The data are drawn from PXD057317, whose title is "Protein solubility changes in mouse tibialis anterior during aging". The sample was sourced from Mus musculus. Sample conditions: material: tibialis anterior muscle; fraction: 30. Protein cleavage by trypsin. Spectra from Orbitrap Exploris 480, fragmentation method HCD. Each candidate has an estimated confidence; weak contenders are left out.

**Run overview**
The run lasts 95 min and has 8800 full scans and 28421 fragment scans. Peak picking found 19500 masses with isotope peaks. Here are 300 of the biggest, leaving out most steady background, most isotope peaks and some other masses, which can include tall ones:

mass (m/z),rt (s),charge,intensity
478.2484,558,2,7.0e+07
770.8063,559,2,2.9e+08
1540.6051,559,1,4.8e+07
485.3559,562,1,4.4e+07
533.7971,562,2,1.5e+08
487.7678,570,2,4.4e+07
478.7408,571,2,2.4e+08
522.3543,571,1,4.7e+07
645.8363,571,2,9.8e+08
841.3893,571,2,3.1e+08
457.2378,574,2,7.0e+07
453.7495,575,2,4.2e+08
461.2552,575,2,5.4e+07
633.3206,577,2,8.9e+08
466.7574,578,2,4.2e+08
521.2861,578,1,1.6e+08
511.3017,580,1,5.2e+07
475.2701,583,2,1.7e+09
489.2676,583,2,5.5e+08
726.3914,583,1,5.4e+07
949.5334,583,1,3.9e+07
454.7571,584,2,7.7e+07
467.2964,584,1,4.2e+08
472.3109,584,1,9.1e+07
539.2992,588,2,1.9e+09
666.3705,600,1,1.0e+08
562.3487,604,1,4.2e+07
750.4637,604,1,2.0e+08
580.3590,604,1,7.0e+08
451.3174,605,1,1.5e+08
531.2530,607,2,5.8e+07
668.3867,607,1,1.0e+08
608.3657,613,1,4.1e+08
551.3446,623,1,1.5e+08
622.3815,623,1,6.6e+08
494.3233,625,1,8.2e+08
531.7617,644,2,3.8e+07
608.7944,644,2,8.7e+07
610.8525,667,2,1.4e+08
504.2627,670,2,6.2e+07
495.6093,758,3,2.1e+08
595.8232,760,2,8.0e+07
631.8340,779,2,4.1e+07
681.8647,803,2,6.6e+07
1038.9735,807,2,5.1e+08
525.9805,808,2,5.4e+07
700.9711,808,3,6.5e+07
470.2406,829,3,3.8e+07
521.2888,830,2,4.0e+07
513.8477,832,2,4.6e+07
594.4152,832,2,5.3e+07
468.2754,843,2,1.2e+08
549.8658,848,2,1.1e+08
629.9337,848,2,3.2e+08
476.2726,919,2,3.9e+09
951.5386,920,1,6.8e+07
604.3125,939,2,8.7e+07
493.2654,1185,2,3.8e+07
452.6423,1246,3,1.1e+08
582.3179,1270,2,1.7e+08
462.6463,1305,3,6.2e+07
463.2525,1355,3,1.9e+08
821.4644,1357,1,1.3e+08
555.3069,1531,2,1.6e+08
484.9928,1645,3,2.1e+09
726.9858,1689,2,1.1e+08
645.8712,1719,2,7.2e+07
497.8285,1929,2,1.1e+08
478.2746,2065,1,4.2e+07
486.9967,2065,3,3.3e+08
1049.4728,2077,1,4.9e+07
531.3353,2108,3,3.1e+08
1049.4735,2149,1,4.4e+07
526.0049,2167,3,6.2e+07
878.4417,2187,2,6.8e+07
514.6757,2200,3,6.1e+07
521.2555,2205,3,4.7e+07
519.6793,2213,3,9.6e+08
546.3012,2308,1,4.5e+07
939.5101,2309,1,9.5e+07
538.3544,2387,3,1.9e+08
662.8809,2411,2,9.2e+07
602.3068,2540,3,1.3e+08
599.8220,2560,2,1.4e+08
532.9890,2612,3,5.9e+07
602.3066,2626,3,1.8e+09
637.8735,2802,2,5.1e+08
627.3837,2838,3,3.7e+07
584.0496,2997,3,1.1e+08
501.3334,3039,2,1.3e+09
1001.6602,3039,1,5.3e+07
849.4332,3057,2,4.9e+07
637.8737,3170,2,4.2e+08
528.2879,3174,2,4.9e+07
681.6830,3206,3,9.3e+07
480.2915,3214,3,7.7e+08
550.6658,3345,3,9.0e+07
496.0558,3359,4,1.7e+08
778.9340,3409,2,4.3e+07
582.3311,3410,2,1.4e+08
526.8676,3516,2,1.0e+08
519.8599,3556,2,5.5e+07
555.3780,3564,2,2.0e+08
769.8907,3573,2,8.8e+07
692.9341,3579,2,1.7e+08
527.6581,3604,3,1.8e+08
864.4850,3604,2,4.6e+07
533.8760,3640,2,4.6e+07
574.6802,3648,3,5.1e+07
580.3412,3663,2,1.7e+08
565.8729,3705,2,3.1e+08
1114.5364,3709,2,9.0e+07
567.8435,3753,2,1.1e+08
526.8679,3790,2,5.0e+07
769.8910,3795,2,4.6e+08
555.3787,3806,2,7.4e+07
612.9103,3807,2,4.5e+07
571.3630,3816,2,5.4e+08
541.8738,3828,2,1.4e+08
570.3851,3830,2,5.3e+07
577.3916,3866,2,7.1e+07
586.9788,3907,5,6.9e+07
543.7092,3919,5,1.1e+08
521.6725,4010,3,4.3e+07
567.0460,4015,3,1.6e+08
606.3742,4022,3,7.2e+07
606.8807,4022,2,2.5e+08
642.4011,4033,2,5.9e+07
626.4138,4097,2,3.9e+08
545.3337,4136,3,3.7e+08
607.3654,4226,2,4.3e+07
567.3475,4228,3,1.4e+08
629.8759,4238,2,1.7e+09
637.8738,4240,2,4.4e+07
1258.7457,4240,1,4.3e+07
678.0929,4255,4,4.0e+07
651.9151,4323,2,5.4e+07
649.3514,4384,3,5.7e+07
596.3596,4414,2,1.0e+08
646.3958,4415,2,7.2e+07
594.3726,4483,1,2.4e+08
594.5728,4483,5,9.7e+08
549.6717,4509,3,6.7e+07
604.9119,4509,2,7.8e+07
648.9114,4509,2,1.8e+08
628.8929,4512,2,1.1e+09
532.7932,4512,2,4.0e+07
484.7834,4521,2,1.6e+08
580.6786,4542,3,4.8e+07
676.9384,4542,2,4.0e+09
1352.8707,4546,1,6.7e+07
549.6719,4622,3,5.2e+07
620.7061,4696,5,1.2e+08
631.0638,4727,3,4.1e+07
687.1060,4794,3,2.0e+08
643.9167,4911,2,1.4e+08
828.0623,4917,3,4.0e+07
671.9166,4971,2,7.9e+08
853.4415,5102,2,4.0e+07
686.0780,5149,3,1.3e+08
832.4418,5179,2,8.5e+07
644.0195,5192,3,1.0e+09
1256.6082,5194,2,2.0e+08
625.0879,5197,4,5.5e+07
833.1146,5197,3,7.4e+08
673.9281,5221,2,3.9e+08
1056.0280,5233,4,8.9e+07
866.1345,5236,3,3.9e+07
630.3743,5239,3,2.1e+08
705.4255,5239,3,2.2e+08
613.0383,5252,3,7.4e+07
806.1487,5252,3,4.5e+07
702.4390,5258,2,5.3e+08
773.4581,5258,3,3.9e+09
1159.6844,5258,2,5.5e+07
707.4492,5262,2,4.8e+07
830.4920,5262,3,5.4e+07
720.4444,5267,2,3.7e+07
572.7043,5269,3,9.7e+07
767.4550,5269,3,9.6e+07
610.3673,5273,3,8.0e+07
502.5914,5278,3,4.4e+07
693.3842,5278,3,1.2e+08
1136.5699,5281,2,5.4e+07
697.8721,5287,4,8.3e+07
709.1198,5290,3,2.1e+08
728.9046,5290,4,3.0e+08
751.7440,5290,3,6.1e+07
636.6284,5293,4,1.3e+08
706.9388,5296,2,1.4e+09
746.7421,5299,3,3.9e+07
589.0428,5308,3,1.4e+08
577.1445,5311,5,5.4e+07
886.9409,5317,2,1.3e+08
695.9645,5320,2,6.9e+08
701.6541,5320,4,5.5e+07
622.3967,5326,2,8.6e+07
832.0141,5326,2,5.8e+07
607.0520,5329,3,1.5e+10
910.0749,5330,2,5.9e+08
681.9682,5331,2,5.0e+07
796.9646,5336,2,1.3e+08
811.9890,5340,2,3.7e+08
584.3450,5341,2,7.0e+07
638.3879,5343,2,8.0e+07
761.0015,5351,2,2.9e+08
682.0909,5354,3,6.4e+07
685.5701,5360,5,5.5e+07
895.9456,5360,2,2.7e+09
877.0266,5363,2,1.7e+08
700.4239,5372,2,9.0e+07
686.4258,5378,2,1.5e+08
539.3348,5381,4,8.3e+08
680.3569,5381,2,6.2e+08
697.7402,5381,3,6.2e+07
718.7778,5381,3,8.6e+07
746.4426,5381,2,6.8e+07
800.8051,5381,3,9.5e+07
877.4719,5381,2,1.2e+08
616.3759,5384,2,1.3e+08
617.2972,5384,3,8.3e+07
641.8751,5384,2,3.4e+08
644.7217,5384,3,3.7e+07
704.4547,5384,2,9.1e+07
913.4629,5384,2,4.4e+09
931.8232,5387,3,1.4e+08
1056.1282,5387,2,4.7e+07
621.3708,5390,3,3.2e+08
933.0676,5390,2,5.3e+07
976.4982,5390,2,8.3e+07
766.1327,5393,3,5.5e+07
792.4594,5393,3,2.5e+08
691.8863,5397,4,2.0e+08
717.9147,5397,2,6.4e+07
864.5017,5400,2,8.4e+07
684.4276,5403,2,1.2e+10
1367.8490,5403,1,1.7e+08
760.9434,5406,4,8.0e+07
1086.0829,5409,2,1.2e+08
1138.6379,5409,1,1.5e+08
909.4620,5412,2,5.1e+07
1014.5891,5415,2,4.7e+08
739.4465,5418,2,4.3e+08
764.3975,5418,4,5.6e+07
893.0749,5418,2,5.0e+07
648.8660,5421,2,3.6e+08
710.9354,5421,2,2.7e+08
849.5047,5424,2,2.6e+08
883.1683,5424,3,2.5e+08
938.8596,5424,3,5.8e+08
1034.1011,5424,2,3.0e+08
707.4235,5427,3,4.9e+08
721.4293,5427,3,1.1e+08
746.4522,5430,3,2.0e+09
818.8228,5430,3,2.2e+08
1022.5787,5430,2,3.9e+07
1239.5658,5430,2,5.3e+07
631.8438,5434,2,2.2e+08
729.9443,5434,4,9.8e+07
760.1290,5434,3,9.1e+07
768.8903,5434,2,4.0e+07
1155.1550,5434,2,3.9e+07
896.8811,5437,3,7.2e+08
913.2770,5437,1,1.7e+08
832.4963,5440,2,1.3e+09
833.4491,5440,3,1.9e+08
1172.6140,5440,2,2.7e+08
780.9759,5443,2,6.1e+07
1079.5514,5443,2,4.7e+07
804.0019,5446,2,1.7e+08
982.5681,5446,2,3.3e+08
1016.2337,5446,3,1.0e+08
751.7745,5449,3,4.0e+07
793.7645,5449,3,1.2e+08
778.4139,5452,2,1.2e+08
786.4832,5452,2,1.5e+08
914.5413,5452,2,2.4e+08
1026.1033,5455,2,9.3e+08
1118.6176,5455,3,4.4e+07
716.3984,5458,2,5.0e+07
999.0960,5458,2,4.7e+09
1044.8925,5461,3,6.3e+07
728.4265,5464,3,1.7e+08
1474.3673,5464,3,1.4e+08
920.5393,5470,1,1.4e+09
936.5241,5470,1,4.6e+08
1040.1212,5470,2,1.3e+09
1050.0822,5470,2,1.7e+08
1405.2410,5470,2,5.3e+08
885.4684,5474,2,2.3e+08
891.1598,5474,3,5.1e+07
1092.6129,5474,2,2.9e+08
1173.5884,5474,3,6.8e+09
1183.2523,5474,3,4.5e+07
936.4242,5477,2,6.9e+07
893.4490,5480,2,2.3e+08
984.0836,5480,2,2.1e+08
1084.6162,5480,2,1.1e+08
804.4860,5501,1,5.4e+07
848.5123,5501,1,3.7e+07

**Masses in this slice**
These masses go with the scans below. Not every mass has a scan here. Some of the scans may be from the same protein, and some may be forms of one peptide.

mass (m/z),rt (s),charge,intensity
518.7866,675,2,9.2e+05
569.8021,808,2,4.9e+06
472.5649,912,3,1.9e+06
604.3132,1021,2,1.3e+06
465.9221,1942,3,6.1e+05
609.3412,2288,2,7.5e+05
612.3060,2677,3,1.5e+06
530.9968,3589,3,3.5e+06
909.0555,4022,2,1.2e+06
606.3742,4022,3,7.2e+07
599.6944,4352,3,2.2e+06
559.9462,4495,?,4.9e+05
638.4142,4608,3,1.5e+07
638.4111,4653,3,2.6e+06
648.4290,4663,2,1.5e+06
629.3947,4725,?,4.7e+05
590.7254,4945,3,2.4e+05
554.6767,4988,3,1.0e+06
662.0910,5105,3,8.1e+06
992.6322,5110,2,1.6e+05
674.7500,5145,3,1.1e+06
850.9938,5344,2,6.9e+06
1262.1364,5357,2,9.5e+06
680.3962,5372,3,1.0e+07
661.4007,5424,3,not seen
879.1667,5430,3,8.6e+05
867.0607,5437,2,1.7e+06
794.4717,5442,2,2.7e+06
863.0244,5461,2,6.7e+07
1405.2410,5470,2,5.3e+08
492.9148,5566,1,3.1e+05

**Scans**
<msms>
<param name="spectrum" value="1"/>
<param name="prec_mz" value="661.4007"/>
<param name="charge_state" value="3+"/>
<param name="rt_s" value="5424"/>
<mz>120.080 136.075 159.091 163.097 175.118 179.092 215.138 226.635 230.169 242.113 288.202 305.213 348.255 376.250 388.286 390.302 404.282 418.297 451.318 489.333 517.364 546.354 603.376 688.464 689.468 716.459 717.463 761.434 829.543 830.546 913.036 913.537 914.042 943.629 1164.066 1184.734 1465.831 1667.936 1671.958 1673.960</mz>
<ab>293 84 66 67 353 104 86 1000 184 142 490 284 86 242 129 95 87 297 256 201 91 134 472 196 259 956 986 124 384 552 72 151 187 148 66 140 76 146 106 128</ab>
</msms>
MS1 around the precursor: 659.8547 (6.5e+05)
Putative peptide: [TMTpro]-LVLELSGEMVRK[TMTpro] [outside chance, 25%]
Protein: NADH dehydrogenase [ubiquinone] iron-sulfur protein 2, mitochondrial (Ndufs2, Q91WD5), if the peptide is right
Fragment assignments: {"y1+": 451.318, "y10+": 1465.831, "b1+": 418.297, "b2+": 517.364, "y3-NH3+": 689.468, "a1+": 390.302, "cleaved tag": 305.213}

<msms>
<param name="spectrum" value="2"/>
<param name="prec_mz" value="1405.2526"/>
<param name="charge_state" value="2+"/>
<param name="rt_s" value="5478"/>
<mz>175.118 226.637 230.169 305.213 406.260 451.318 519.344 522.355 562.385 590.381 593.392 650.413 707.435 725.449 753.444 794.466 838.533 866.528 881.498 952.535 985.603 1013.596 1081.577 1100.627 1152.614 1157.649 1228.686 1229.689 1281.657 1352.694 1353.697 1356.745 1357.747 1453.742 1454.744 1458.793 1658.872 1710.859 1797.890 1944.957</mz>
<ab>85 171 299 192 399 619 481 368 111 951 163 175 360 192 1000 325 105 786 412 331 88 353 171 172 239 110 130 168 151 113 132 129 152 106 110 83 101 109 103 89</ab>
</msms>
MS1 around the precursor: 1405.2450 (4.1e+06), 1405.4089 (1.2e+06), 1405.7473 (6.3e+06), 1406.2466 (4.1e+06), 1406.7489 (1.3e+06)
Putative peptide: [TMTpro]-TLAYLFSGAQTAEAEASSGGAAK[TMTpro] [probable, 90%]
Protein: Myosin-2 (Myh2, G3UW82)
Fragment assignments: {"y1+": 451.318, "y2+": 522.355, "y3+": 593.392, "y4+": 650.413, "y5+": 707.435, "y6+": 794.466, "y7+": 881.498, "y8+": 952.535, "y9+": 1081.577, "y10+": 1152.614, "y11+": 1281.657, "y12+": 1352.694, "y13+": 1453.742, "b1+": 406.260, "b2+": 519.344, "b3+": 590.381, "b4+": 753.444, "b5+": 866.528, "b6+": 1013.596, "b7+": 1100.627, "b8+": 1157.649, "b9+": 1228.686, "b10+": 1356.745, "a3+": 562.385, "a4+": 725.449, "a5+": 838.533, "a6+": 985.603, "cleaved tag": 305.213, "b9+ iso1": 1229.689, "y12+ iso1": 1353.697, "b10+ iso1": 1357.747, "y13+ iso1": 1454.744}

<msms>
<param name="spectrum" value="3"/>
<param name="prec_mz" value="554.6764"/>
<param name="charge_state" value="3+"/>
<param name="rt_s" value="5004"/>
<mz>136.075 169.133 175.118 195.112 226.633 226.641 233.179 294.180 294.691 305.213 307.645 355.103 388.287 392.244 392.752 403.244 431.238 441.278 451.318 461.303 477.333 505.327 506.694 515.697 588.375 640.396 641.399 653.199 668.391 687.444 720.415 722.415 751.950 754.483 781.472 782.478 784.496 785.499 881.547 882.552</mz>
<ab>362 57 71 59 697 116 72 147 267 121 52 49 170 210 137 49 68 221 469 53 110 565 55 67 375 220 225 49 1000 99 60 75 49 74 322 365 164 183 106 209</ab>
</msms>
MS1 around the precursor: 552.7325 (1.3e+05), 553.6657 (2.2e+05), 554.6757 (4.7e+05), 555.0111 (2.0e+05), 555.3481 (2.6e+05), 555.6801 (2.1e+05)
Putative peptide: [TMTpro]-SLYIPPVHK[TMTpro] [secure, 99%]
Protein: Uncharacterized protein C4orf54 homolog (E0CYV9)
Fragment assignments: {"y1+": 451.318, "y2+": 588.375, "y2++": 294.691, "y3+": 687.444, "y4+": 784.496, "y4++": 392.752, "y5+": 881.547, "y5++": 441.278, "b1+": 392.244, "b2+": 505.327, "b3+": 668.391, "b4+": 781.472, "a2+": 477.333, "a3+": 640.396, "int(PP)": 195.112, "int(PPV)": 294.180, "int(PPVH)": 431.238, "imm. Y": 136.075, "cleaved tag": 305.213}

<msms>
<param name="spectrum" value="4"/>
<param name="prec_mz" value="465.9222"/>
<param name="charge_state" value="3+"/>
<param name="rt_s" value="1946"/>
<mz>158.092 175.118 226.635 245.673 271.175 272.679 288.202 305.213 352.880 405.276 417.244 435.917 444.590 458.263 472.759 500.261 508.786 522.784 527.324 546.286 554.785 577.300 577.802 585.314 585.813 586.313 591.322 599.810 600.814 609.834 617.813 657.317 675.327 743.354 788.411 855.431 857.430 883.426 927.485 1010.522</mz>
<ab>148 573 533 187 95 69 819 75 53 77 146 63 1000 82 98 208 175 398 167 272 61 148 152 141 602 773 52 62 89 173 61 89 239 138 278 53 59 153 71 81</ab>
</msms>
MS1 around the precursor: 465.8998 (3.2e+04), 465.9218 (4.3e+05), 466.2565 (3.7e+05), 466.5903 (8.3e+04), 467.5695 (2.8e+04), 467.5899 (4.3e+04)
Putative peptide: [TMTpro]-M[Oxidation]RIEEEIR [secure, 99%]
Protein: Plectin (Plec, Q9QXS1)
Fragment assignments: {"y1+": 175.118, "y2+": 288.202, "y3+": 417.244, "y4+": 546.286, "y5+": 675.327, "y6+": 788.411, "y7++": 472.759, "b6++": 554.785, "y1-NH3+": 158.092, "y2-NH3+": 271.175, "y5-H2O+": 657.317, "y7-NH3+": 927.485, "b2-NH3+": 591.322, "parent-CH4SO+++": 444.590, "cleaved tag": 305.213}

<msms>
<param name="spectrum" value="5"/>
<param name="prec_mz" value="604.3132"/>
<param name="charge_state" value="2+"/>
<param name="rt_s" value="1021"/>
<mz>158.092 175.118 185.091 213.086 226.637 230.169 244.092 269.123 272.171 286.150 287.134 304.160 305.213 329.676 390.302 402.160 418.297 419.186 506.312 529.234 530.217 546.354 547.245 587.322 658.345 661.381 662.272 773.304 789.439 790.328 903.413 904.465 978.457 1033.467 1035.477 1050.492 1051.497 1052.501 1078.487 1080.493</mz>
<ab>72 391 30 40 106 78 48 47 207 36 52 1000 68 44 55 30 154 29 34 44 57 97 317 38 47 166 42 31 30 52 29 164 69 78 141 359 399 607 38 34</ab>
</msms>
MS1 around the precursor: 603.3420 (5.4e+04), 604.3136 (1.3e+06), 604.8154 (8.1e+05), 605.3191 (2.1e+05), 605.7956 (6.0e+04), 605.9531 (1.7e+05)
Putative peptide: [TMTpro]-LQDQDER [secure, 99%]
Protein: Histidine-rich calcium-binding protein (Hrc, Q9WVE4)
Fragment assignments: {"y1+": 175.118, "y2+": 304.160, "y3+": 419.186, "y4+": 547.245, "y5+": 662.272, "y6+": 790.328, "b1+": 418.297, "b2+": 546.354, "b3+": 661.381, "b4+": 789.439, "b5+": 904.465, "y1-NH3+": 158.092, "y2-H2O+": 286.150, "y2-NH3+": 287.134, "y3-NH3+": 402.160, "y4-H2O+": 529.234, "y4-NH3+": 530.217, "y6-NH3+": 773.304, "a1+": 390.302, "int(QD)": 244.092, "cleaved tag": 305.213}

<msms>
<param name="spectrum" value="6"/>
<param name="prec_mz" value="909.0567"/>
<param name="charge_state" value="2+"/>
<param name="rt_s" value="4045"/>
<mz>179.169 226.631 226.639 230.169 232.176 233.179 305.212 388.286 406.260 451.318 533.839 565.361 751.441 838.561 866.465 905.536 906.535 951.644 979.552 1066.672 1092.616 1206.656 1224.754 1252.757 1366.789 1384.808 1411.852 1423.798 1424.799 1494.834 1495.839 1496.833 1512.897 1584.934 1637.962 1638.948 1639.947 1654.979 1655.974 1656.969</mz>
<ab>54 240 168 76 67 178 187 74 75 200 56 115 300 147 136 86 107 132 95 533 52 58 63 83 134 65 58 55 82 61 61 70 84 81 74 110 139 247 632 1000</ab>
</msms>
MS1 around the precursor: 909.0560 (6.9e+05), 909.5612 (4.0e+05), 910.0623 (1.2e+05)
Putative peptide: [TMTpro]-TK[TMTpro]IDWNK[TMTpro] [secure, 99%]
Protein: F-actin-capping protein subunit alpha-1 (Capza1, P47753) (or a close relative)
Fragment assignments: {"y1+": 451.318, "y2+": 565.361, "y3+": 751.441, "y4+": 866.465, "y5+": 979.552, "y6+": 1411.852, "b1+": 406.260, "b2+": 838.561, "b3+": 951.644, "b4+": 1066.672, "b4++": 533.839, "b5+": 1252.757, "b6+": 1366.789, "a5+": 1224.754, "cleaved tag": 305.212}

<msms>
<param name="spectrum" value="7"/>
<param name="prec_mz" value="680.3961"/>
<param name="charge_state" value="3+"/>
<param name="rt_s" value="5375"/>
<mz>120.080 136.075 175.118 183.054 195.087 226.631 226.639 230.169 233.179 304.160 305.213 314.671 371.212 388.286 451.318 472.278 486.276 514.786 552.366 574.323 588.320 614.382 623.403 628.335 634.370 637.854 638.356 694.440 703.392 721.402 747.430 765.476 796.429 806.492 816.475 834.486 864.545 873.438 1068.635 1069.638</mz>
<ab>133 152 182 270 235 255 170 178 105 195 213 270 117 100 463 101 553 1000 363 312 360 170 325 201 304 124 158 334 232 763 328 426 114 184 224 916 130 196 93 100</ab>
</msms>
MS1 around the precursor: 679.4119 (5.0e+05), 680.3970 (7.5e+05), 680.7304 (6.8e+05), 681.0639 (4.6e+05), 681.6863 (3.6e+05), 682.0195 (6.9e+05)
Putative peptide: [TMTpro]-SLESLHGFVAAATK[TMTpro] [secure, 99%]
Protein: Plectin (Plec, Q9QXS1)
Fragment assignments: {"y1+": 451.318, "y2+": 552.366, "y3+": 623.403, "y4+": 694.440, "y5+": 765.476, "y6+": 864.545, "y8+": 1068.635, "b3+": 634.370, "b4+": 721.402, "b5+": 834.486, "b6++": 486.276, "b7++": 514.786, "b8++": 588.320, "b9++": 637.854, "b4-H2O+": 703.392, "b5-H2O+": 816.475, "a5+": 806.492, "int(HG)": 195.087, "imm. F": 120.080, "cleaved tag": 305.213, "b9++ iso1": 638.356, "y8+ iso1": 1069.638}

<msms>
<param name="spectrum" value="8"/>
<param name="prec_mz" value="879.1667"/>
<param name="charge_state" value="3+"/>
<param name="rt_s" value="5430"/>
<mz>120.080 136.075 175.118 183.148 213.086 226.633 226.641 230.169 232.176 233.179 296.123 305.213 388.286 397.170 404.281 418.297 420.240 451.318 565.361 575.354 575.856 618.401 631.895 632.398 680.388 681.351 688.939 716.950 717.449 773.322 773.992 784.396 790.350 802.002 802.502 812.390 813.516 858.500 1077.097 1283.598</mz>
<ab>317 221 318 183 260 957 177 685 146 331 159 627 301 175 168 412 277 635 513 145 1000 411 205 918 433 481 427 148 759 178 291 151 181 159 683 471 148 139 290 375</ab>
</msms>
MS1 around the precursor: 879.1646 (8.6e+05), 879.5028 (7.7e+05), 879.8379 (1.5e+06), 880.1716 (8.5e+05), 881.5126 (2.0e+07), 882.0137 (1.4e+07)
Putative peptide: [TMTpro]-DFNMPLTISSLK[TMTpro]DGGK[TMTpro] [probable, 90%]
Protein: Isoform 2 of PDZ and LIM domain protein 5 (Pdlim5, Q8CI51-2) (or a close relative)
Fragment assignments: {"y1+": 451.318, "y3+": 565.361, "y4+": 680.388, "b1+": 420.240, "b3+": 681.351, "b4+": 812.390, "a4+": 784.396, "imm. F": 120.080, "cleaved tag": 305.213}

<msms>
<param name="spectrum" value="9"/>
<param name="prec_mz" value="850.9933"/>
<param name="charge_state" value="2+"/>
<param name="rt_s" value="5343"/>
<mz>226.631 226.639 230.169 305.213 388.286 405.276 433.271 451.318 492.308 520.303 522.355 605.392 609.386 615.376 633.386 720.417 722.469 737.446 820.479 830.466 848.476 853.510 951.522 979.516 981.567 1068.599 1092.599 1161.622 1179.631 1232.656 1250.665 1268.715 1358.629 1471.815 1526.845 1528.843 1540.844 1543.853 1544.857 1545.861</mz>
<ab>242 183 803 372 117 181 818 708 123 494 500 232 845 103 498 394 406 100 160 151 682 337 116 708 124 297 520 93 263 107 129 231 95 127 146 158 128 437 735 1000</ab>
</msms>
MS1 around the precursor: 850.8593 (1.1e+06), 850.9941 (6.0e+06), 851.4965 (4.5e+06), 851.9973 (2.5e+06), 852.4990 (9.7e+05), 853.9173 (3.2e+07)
Putative peptide: [TMTpro]-QSLSQMLSAK[TMTpro] [secure, 99%]
Protein: Coatomer subunit beta (Copb1, Q9JIF7)
Fragment assignments: {"y1+": 451.318, "y2+": 522.355, "y3+": 609.386, "y4+": 722.469, "y5+": 853.510, "y6+": 981.567, "y7+": 1068.599, "y9+": 1268.715, "b1+": 433.271, "b2+": 520.303, "b3+": 633.386, "b4+": 720.417, "b5+": 848.476, "b6+": 979.516, "b7+": 1092.599, "b8+": 1179.631, "b9+": 1250.665, "b3-H2O+": 615.376, "b5-H2O+": 830.466, "b8-H2O+": 1161.622, "b9-H2O+": 1232.656, "a1+": 405.276, "a2+": 492.308, "a3+": 605.392, "a5+": 820.479, "a6+": 951.522, "cleaved tag": 305.213}

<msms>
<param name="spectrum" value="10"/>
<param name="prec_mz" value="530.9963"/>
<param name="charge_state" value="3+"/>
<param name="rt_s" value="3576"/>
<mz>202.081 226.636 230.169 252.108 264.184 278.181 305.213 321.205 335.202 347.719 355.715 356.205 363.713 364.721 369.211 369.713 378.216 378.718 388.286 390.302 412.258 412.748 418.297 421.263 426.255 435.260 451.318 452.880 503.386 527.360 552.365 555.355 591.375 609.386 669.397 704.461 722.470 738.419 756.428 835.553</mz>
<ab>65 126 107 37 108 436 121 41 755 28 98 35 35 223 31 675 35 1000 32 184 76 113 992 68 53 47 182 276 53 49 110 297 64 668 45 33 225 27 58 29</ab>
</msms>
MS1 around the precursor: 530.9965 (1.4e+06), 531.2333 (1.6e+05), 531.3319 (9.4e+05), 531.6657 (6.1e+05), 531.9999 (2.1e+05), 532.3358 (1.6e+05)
Putative peptide: [TMTpro]-LHNSLIGTK[TMTpro] [secure, 99%]
Protein: Vigilin (Hdlbp, Q8VDJ3)
Fragment assignments: {"y1+": 451.318, "y2+": 552.365, "y3+": 609.386, "y4+": 722.470, "y5+": 835.553, "b1+": 418.297, "b2+": 555.355, "b2++": 278.181, "b3+": 669.397, "b3++": 335.202, "b4+": 756.428, "b4++": 378.718, "b5++": 435.260, "y3-H2O+": 591.375, "y4-H2O+": 704.461, "b4-H2O+": 738.419, "b4-H2O++": 369.713, "b5-H2O++": 426.255, "a1+": 390.302, "a2+": 527.360, "int(NS)": 202.081, "int(HN)": 252.108, "cleaved tag": 305.213}

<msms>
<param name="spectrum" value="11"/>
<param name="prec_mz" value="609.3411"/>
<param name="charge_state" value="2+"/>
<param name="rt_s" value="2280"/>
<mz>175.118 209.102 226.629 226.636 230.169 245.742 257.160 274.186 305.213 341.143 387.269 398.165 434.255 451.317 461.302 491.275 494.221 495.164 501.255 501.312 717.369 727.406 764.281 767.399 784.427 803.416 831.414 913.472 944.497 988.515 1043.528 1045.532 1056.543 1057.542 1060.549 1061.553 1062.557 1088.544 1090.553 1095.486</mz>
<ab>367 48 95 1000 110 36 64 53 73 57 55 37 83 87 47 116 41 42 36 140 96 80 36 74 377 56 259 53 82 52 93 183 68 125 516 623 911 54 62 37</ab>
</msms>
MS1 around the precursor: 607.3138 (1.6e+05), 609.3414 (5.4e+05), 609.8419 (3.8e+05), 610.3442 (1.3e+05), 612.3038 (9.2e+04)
Putative peptide: [TMTpro]-EGPENIVR [secure, 99%]
Protein: Tether containing UBX domain for GLUT4 (Aspscr1, Q8VBT9)
Fragment assignments: {"y1+": 175.118, "y2+": 274.186, "y3+": 387.269, "y4+": 501.312, "y6+": 727.406, "y7+": 784.427, "b1+": 434.255, "b2+": 491.275, "b4+": 717.369, "b5+": 831.414, "b6+": 944.497, "y2-NH3+": 257.160, "y7-NH3+": 767.399, "a5+": 803.416, "int(PEN)": 341.143, "int(GPEN)": 398.165, "cleaved tag": 305.213}

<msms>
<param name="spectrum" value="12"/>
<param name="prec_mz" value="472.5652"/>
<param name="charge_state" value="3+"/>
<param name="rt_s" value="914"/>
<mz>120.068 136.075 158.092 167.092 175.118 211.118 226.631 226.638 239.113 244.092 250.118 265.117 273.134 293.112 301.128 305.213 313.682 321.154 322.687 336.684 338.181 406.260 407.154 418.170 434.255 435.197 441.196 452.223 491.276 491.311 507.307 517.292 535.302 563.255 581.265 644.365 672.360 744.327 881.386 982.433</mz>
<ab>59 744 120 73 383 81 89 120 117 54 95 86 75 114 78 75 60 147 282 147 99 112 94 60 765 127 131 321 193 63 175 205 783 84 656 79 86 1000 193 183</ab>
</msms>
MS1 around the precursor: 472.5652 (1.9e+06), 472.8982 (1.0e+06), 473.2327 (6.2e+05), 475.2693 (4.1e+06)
Putative peptide: [TMTpro]-ETHYENYR [secure, 99%]
Protein: Septin-4 (Septin4, P28661)
Fragment assignments: {"y1+": 175.118, "y2+": 338.181, "y3+": 452.223, "y4+": 581.265, "y5+": 744.327, "y6+": 881.386, "y6++": 441.196, "y7+": 982.433, "b1+": 434.255, "b2+": 535.302, "b3+": 672.360, "b3++": 336.684, "y1-NH3+": 158.092, "y2-NH3+": 321.154, "y3-NH3+": 435.197, "y4-H2O+": 563.255, "b2-H2O+": 517.292, "a1+": 406.260, "a2+": 507.307, "a3+": 644.365, "int(TH-CO)": 211.118, "int(TH)": 239.113, "int(EN)": 244.092, "int(YE-CO)": 265.117, "int(HY-CO)": 273.134, "int(YE)": 293.112, "int(HY)": 301.128, "int(YEN)": 407.154, "imm. Y": 136.075, "cleaved tag": 305.213}

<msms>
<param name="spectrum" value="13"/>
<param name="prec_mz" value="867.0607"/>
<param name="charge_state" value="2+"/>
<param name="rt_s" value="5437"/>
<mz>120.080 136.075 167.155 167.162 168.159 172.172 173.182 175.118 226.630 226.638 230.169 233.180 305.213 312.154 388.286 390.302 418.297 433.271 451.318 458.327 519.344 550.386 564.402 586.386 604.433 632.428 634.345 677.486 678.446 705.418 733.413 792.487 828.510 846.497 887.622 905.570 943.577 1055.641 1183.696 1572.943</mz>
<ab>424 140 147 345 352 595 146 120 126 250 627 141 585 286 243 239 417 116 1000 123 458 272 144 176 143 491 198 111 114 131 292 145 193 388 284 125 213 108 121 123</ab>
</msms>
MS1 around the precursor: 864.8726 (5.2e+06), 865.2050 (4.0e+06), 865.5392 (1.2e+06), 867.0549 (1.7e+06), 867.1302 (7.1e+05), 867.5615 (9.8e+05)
Putative peptide: [TMTpro]-QSNVLPIIIK[TMTpro] [secure, 99%]
Protein: Translation initiation factor IF-2, mitochondrial (Mtif2, Q91YJ5)
Fragment assignments: {"y1+": 451.318, "y2+": 564.402, "y3+": 677.486, "y5+": 887.622, "y7++": 550.386, "b1+": 433.271, "b3+": 634.345, "b4+": 733.413, "b5+": 846.497, "a4+": 705.418, "cleaved tag": 305.213}

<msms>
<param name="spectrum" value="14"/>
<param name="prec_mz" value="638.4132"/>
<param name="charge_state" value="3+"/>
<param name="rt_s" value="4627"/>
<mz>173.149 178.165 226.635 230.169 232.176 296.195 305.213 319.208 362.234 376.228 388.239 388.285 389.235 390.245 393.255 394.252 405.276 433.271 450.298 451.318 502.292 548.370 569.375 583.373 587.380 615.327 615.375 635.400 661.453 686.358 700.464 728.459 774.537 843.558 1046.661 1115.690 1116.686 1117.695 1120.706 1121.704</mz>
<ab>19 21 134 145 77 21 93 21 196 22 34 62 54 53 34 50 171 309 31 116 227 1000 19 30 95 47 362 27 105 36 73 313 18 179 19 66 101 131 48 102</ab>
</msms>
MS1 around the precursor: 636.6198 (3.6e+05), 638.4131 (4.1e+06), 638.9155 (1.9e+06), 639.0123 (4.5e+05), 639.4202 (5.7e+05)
Putative peptide: [TMTpro]-VK[TMTpro]ESLISPK[TMTpro] [secure, 98%]
Protein: Cardiomyopathy-associated protein 5 (Cmya5, E9QLJ0)
Fragment assignments: {"y1+": 451.318, "y2+": 548.370, "y3+": 635.400, "b5++": 583.373, "y5-H2O+": 843.558, "cleaved tag": 305.213}

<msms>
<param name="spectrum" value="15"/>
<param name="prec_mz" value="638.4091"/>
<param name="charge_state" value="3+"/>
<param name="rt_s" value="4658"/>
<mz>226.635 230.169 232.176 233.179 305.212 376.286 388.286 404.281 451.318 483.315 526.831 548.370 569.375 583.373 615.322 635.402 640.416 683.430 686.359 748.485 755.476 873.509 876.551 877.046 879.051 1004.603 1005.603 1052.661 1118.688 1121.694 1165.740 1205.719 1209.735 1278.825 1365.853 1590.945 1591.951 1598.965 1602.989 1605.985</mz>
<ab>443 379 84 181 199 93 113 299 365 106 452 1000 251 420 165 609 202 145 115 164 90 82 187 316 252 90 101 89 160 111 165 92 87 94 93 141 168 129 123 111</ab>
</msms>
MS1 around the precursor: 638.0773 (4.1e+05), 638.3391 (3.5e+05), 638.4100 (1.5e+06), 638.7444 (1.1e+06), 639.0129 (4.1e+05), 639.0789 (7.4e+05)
Same precursor as scan 14. Shared peaks include scan 14's b5++, y1+, y2+ and y3+.
Putative peptide: [TMTpro]-VK[TMTpro]ESLISPK[TMTpro] [secure, 99%]
Protein: Cardiomyopathy-associated protein 5 (Cmya5, E9QLJ0)
Fragment assignments: {"y1+": 451.318, "y2+": 548.370, "y3+": 635.402, "y4+": 748.485, "y8++": 755.476, "b1+": 404.281, "b3++": 483.315, "b4+": 1052.661, "b4++": 526.831, "b5+": 1165.740, "b5++": 583.373, "b6+": 1278.825, "b7+": 1365.853, "b7++": 683.430, "a1+": 376.286, "cleaved tag": 305.212}

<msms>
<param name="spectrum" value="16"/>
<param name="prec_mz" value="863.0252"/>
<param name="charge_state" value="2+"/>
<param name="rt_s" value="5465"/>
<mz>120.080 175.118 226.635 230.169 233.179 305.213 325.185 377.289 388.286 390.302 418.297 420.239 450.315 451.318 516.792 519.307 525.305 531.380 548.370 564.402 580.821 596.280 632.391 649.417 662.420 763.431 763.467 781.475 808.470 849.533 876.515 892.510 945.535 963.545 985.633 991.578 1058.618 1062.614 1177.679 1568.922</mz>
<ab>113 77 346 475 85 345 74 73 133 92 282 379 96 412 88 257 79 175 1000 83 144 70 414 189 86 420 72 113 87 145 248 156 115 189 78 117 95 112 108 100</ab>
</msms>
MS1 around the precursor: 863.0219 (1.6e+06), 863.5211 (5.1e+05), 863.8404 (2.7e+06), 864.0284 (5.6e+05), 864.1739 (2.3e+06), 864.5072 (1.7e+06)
Putative peptide: [TMTpro]-DVLMISLTPK[TMTpro] [secure, 99%]
Protein: Immunoglobulin heavy constant gamma 2B (Ighg2b, P01867)
Fragment assignments: {"y1+": 451.318, "y2+": 548.370, "y3+": 649.417, "y5+": 849.533, "b1+": 420.239, "b2+": 519.307, "b3+": 632.391, "b4+": 763.431, "b5+": 876.515, "b6+": 963.545, "b8+": 1177.679, "b6-H2O+": 945.535, "b7-H2O+": 1058.618, "cleaved tag": 305.213}

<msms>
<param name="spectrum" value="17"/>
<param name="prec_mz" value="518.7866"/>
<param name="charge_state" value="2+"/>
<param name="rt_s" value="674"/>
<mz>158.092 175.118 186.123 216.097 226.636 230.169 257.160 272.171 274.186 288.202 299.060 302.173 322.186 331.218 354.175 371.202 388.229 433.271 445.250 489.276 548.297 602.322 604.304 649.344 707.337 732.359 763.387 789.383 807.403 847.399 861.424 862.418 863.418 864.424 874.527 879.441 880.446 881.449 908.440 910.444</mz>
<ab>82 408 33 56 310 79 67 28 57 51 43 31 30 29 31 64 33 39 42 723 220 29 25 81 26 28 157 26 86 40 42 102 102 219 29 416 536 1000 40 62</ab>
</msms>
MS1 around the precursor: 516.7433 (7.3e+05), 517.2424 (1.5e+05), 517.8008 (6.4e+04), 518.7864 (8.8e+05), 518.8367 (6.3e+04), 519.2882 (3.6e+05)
Putative peptide: [TMTpro]-GADTNVR [secure, 99%]
Protein: Ankyrin repeat domain-containing protein 2 (Ankrd2, Q9WV06)
Fragment assignments: {"y1+": 175.118, "y2+": 274.186, "y3+": 388.229, "y4+": 489.276, "y5+": 604.304, "b2+": 433.271, "b3+": 548.297, "b4+": 649.344, "b5+": 763.387, "y1-NH3+": 158.092, "y2-NH3+": 257.160, "y3-NH3+": 371.202}

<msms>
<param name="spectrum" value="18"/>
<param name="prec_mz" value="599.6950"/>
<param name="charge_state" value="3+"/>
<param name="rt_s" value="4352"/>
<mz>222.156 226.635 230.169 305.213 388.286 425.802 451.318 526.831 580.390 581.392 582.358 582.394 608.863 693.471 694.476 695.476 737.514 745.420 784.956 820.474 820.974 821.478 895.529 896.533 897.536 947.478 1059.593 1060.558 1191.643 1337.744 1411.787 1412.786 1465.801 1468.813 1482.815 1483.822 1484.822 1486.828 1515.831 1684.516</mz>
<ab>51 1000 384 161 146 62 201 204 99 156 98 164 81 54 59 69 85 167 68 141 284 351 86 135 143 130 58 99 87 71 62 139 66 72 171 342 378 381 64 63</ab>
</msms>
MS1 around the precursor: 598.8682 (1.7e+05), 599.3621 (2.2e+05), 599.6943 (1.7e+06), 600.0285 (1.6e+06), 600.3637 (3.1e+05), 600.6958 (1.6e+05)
Putative peptide: [TMTpro]-K[TMTpro]ISDYMK[TMTpro] [secure, 99%]
Protein: Glutathione S-transferase Mu 7 (Gstm7, Q80W21) (or a close relative)
Fragment assignments: {"y1+": 451.318, "y2+": 582.358, "y3+": 745.420, "y5+": 947.478, "y6+": 1060.558, "b1+": 737.514, "b2++": 425.802, "b4++": 526.831, "cleaved tag": 305.213}

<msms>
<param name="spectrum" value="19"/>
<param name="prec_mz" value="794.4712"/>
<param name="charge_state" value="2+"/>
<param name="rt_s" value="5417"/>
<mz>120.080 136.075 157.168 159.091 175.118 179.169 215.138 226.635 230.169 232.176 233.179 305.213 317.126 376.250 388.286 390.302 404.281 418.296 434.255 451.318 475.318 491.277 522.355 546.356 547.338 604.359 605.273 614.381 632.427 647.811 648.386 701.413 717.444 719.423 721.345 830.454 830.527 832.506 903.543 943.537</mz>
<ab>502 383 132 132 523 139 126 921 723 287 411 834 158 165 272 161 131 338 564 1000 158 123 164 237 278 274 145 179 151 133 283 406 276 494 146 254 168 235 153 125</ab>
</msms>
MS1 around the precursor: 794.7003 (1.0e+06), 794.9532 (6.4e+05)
Putative peptide: [TMTpro]-EIGLWYAK[TMTpro] [probable, 90%]
Protein: ATP-dependent DNA/RNA helicase DHX36 (Dhx36, Q8VHK9)
Fragment assignments: {"y1+": 451.318, "y2+": 522.355, "b1+": 434.255, "b2+": 547.338, "b3+": 604.359, "b4+": 717.444, "imm. Y": 136.075, "imm. W": 159.091, "cleaved tag": 305.213}

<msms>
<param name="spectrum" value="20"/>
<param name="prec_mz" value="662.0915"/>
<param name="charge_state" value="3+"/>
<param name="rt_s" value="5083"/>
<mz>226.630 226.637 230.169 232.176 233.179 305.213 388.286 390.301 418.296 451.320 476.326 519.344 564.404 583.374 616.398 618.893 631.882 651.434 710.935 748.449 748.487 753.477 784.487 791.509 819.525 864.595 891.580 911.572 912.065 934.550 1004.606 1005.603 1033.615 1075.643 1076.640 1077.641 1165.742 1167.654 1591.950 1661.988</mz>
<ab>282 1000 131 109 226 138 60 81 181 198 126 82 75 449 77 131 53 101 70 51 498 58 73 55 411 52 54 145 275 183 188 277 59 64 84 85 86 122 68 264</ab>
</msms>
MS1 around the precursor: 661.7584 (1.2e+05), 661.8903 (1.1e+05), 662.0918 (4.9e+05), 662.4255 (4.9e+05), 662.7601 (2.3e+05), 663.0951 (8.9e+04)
Putative peptide: [TMTpro]-ITK[TMTpro]VDAPSLK[TMTpro] [secure, 99%]
Protein: Decorin (Dcn, P28654)
Fragment assignments: {"y1+": 451.320, "y2+": 564.404, "y3+": 651.434, "y4+": 748.487, "y5+": 819.525, "y6+": 934.550, "y7+": 1033.615, "b1+": 418.296, "b2+": 519.344, "b3++": 476.326, "b5+": 1165.742, "b5++": 583.374, "b6++": 618.893, "b8++": 710.935, "a1+": 390.301, "int(TK[TMTpro]VD)": 748.449, "cleaved tag": 305.213}

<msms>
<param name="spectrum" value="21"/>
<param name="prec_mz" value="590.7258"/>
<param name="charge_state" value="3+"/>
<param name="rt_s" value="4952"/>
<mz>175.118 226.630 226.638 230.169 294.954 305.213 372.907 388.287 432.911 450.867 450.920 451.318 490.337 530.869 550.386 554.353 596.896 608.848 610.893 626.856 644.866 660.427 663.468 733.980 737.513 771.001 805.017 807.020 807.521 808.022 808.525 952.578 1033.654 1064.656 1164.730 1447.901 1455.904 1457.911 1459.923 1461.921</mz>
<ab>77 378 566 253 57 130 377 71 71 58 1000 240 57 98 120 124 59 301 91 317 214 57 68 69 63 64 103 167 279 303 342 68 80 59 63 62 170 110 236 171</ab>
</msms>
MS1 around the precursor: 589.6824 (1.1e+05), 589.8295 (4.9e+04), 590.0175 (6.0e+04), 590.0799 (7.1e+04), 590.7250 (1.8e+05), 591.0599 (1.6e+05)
Putative peptide: [TMTpro]-K[TMTpro]LQELVK[TMTpro] [probable, 90%]
Protein: SLAIN motif-containing protein 2 (Slain2, Q8CI08)
Fragment assignments: {"y1+": 451.318, "y2+": 550.386, "y3+": 663.468, "y6+": 1033.654, "b1+": 737.513, "b4++": 554.353, "b5++": 610.893, "b6++": 660.427, "cleaved tag": 305.213}

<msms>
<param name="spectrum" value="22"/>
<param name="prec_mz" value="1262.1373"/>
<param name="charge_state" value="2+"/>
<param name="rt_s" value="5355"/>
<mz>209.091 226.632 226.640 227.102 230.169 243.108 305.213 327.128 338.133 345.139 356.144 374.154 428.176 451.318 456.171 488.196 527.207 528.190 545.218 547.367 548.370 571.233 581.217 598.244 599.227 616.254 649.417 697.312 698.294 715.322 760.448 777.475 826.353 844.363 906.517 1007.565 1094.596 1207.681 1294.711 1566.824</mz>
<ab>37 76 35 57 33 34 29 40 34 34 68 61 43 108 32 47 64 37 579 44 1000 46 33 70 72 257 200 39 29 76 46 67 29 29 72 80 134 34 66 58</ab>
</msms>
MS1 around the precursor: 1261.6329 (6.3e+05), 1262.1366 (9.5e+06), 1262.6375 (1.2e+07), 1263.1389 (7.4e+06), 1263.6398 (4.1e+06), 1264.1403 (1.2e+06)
Putative peptide: [Acetyl]-TTENGAVELGSQSLSTEQTPK[TMTpro] [secure, 99%]
Protein: Myosin light chain kinase 2, skeletal/cardiac muscle (Mylk2, Q8VCR8)
Fragment assignments: {"y1+": 451.318, "y2+": 548.370, "y3+": 649.417, "y4+": 777.475, "y5+": 906.517, "y6+": 1007.565, "y7+": 1094.596, "y8+": 1207.681, "y9+": 1294.711, "y12+": 1566.824, "b3+": 374.154, "b4+": 488.196, "b5+": 545.218, "b6+": 616.254, "b7+": 715.322, "b8+": 844.363, "y4-NH3+": 760.448, "b2-H2O+": 227.102, "b3-H2O+": 356.144, "b5-H2O+": 527.207, "b5-NH3+": 528.190, "b6-H2O+": 598.244, "b6-NH3+": 599.227, "b7-H2O+": 697.312, "b7-NH3+": 698.294, "b8-H2O+": 826.353, "int(NGA)": 243.108, "int(TEN-H2O)": 327.128, "int(TEN)": 345.139, "cleaved tag": 305.213}

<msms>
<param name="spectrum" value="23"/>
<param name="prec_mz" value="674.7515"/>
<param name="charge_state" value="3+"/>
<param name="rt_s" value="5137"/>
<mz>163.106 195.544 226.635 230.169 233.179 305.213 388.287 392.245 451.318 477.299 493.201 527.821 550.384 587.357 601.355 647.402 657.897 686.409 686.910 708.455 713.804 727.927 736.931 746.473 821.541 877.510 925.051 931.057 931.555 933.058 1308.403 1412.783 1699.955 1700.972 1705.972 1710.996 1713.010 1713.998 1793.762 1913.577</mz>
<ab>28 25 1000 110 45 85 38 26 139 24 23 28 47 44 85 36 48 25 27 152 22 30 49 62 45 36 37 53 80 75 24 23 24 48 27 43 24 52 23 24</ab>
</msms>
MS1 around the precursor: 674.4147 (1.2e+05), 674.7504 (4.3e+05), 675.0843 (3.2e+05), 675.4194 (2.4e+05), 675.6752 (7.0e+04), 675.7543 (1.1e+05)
Putative peptide: [TMTpro]-SK[TMTpro]ETFLGTVK[TMTpro] [secure, 99%]
Protein: Cell cycle progression protein 1 (Ccpg1, Q640L3)
Fragment assignments: {"y1+": 451.318, "y2+": 550.384, "y4+": 708.455, "y5+": 821.541, "b1+": 392.245, "b3++": 477.299, "b4++": 527.821, "b5++": 601.355, "b6++": 657.897, "b7++": 686.409, "b8++": 736.931, "b8-H2O++": 727.927, "cleaved tag": 305.213, "b7++ iso1": 686.910}

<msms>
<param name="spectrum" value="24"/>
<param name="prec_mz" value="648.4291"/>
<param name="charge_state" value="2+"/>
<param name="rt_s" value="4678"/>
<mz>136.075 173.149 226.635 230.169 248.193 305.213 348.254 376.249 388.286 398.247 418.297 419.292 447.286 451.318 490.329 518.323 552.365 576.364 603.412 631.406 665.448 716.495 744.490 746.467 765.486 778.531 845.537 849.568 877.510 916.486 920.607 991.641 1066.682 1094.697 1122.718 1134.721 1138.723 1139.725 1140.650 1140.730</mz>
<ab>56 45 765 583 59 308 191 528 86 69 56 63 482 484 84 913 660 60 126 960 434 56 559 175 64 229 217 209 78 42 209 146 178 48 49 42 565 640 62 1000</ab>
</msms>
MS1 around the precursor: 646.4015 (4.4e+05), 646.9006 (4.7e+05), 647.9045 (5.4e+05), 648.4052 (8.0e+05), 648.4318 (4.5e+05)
Putative peptide: [TMTpro]-AAALLTK[TMTpro] [secure, 99%]
Protein: UBX domain-containing protein 4 (Ubxn4, Q8VCH8)
Fragment assignments: {"y1+": 451.318, "y2+": 552.365, "y3+": 665.448, "y4+": 778.531, "y5+": 849.568, "y6+": 920.607, "b1+": 376.249, "b2+": 447.286, "b3+": 518.323, "b4+": 631.406, "b5+": 744.490, "b6+": 845.537, "a1+": 348.254, "a2+": 419.292, "a3+": 490.329, "a4+": 603.412, "a5+": 716.495, "cleaved tag": 305.213}

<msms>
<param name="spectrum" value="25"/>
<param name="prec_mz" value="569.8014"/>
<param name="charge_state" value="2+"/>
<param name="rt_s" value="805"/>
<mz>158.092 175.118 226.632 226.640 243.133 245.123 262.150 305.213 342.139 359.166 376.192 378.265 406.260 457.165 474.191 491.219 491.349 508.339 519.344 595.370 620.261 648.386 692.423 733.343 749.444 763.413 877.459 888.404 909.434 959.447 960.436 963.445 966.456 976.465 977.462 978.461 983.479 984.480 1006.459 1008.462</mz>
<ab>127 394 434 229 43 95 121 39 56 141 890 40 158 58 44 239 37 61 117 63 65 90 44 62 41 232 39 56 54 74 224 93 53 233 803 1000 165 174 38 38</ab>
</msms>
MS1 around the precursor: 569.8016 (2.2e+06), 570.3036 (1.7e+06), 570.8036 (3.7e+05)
Putative peptide: [TMTpro]-TIEDNSR [secure, 99%]
Protein: Uncharacterized protein C4orf54 homolog (E0CYV9) (or a close relative)
Fragment assignments: {"y1+": 175.118, "y2+": 262.150, "y3+": 376.192, "y4+": 491.219, "y5+": 620.261, "y6+": 733.343, "b1+": 406.260, "b2+": 519.344, "b3+": 648.386, "b4+": 763.413, "b5+": 877.459, "y1-NH3+": 158.092, "y2-NH3+": 245.123, "y3-NH3+": 359.166, "y4-NH3+": 474.191, "a1+": 378.265, "a2+": 491.349, "int(IE)": 243.133, "cleaved tag": 305.213}

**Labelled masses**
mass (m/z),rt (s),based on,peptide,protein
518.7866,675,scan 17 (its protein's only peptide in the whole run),[TMTpro]-GADTNVR,Ankrd2 (rests on one peptide)
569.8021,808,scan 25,[TMTpro]-TIEDNSR,Uncharacterized protein C4orf54 homolog (E0CYV9) (or a close relative)
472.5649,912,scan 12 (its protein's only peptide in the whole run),[TMTpro]-ETHYENYR,Septin4 (rests on one peptide)
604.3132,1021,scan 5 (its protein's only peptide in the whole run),[TMTpro]-LQDQDER,Hrc (rests on one peptide)
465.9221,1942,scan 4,[TMTpro]-M[Oxidation]RIEEEIR,Plec
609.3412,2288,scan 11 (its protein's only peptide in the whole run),[TMTpro]-EGPENIVR,Aspscr1 (rests on one peptide)
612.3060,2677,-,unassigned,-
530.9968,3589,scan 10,[TMTpro]-LHNSLIGTK[TMTpro],Hdlbp
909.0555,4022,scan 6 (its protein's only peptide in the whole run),[TMTpro]-TK[TMTpro]IDWNK[TMTpro],Capza1 (or a close relative) (rests on one peptide)
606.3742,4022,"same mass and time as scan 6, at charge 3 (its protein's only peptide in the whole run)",[TMTpro]-TK[TMTpro]IDWNK[TMTpro],Capza1 (or a close relative) (rests on one peptide)
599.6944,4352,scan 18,[TMTpro]-K[TMTpro]ISDYMK[TMTpro],Gstm7 (or a close relative)
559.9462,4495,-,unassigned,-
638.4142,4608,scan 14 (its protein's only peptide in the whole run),[TMTpro]-VK[TMTpro]ESLISPK[TMTpro],Cmya5 (rests on one peptide)
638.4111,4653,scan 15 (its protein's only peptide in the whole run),[TMTpro]-VK[TMTpro]ESLISPK[TMTpro],Cmya5 (rests on one peptide)
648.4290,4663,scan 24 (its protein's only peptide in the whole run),[TMTpro]-AAALLTK[TMTpro],Ubxn4 (rests on one peptide)
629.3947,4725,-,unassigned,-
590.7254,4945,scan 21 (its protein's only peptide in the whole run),[TMTpro]-K[TMTpro]LQELVK[TMTpro],Slain2 (rests on one peptide)
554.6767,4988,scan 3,[TMTpro]-SLYIPPVHK[TMTpro],Uncharacterized protein C4orf54 homolog (E0CYV9)
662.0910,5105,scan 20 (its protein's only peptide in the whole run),[TMTpro]-ITK[TMTpro]VDAPSLK[TMTpro],Dcn (rests on one peptide)
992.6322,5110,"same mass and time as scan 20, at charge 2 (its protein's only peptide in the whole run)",[TMTpro]-ITK[TMTpro]VDAPSLK[TMTpro],Dcn (rests on one peptide)
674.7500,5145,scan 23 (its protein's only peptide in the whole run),[TMTpro]-SK[TMTpro]ETFLGTVK[TMTpro],Ccpg1 (rests on one peptide)
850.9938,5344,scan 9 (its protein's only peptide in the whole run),[TMTpro]-QSLSQMLSAK[TMTpro],Copb1 (rests on one peptide)
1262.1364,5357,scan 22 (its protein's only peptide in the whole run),[Acetyl]-TTENGAVELGSQSLSTEQTPK[TMTpro],Mylk2 (rests on one peptide)
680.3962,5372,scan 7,[TMTpro]-SLESLHGFVAAATK[TMTpro],Plec
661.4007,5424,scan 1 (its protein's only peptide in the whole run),[TMTpro]-LVLELSGEMVRK[TMTpro] (only a guess),"Ndufs2, if the peptide is right (rests on one peptide)"
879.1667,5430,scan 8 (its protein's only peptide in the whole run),[TMTpro]-DFNMPLTISSLK[TMTpro]DGGK[TMTpro],Pdlim5 (or a close relative) (rests on one peptide)
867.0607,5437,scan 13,[TMTpro]-QSNVLPIIIK[TMTpro],Mtif2
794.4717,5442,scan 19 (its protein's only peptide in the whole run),[TMTpro]-EIGLWYAK[TMTpro],Dhx36 (rests on one peptide)
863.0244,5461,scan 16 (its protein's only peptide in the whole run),[TMTpro]-DVLMISLTPK[TMTpro],Ighg2b (rests on one peptide)
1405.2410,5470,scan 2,[TMTpro]-TLAYLFSGAQTAEAEASSGGAAK[TMTpro],Myh2
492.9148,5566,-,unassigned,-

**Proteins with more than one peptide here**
- Scans 3 and 25: 2 peptides of Uncharacterized protein C4orf54 homolog (E0CYV9). These scans cover residues 1055-1061 and 1362-1370 of its 1786 residues. 1 of the peptides could also come from a close relative.
- Scans 4 and 7: 2 peptides of Plectin (Plec, Q9QXS1). These scans cover residues 759-772 and 1593-1600 of its 4691 residues.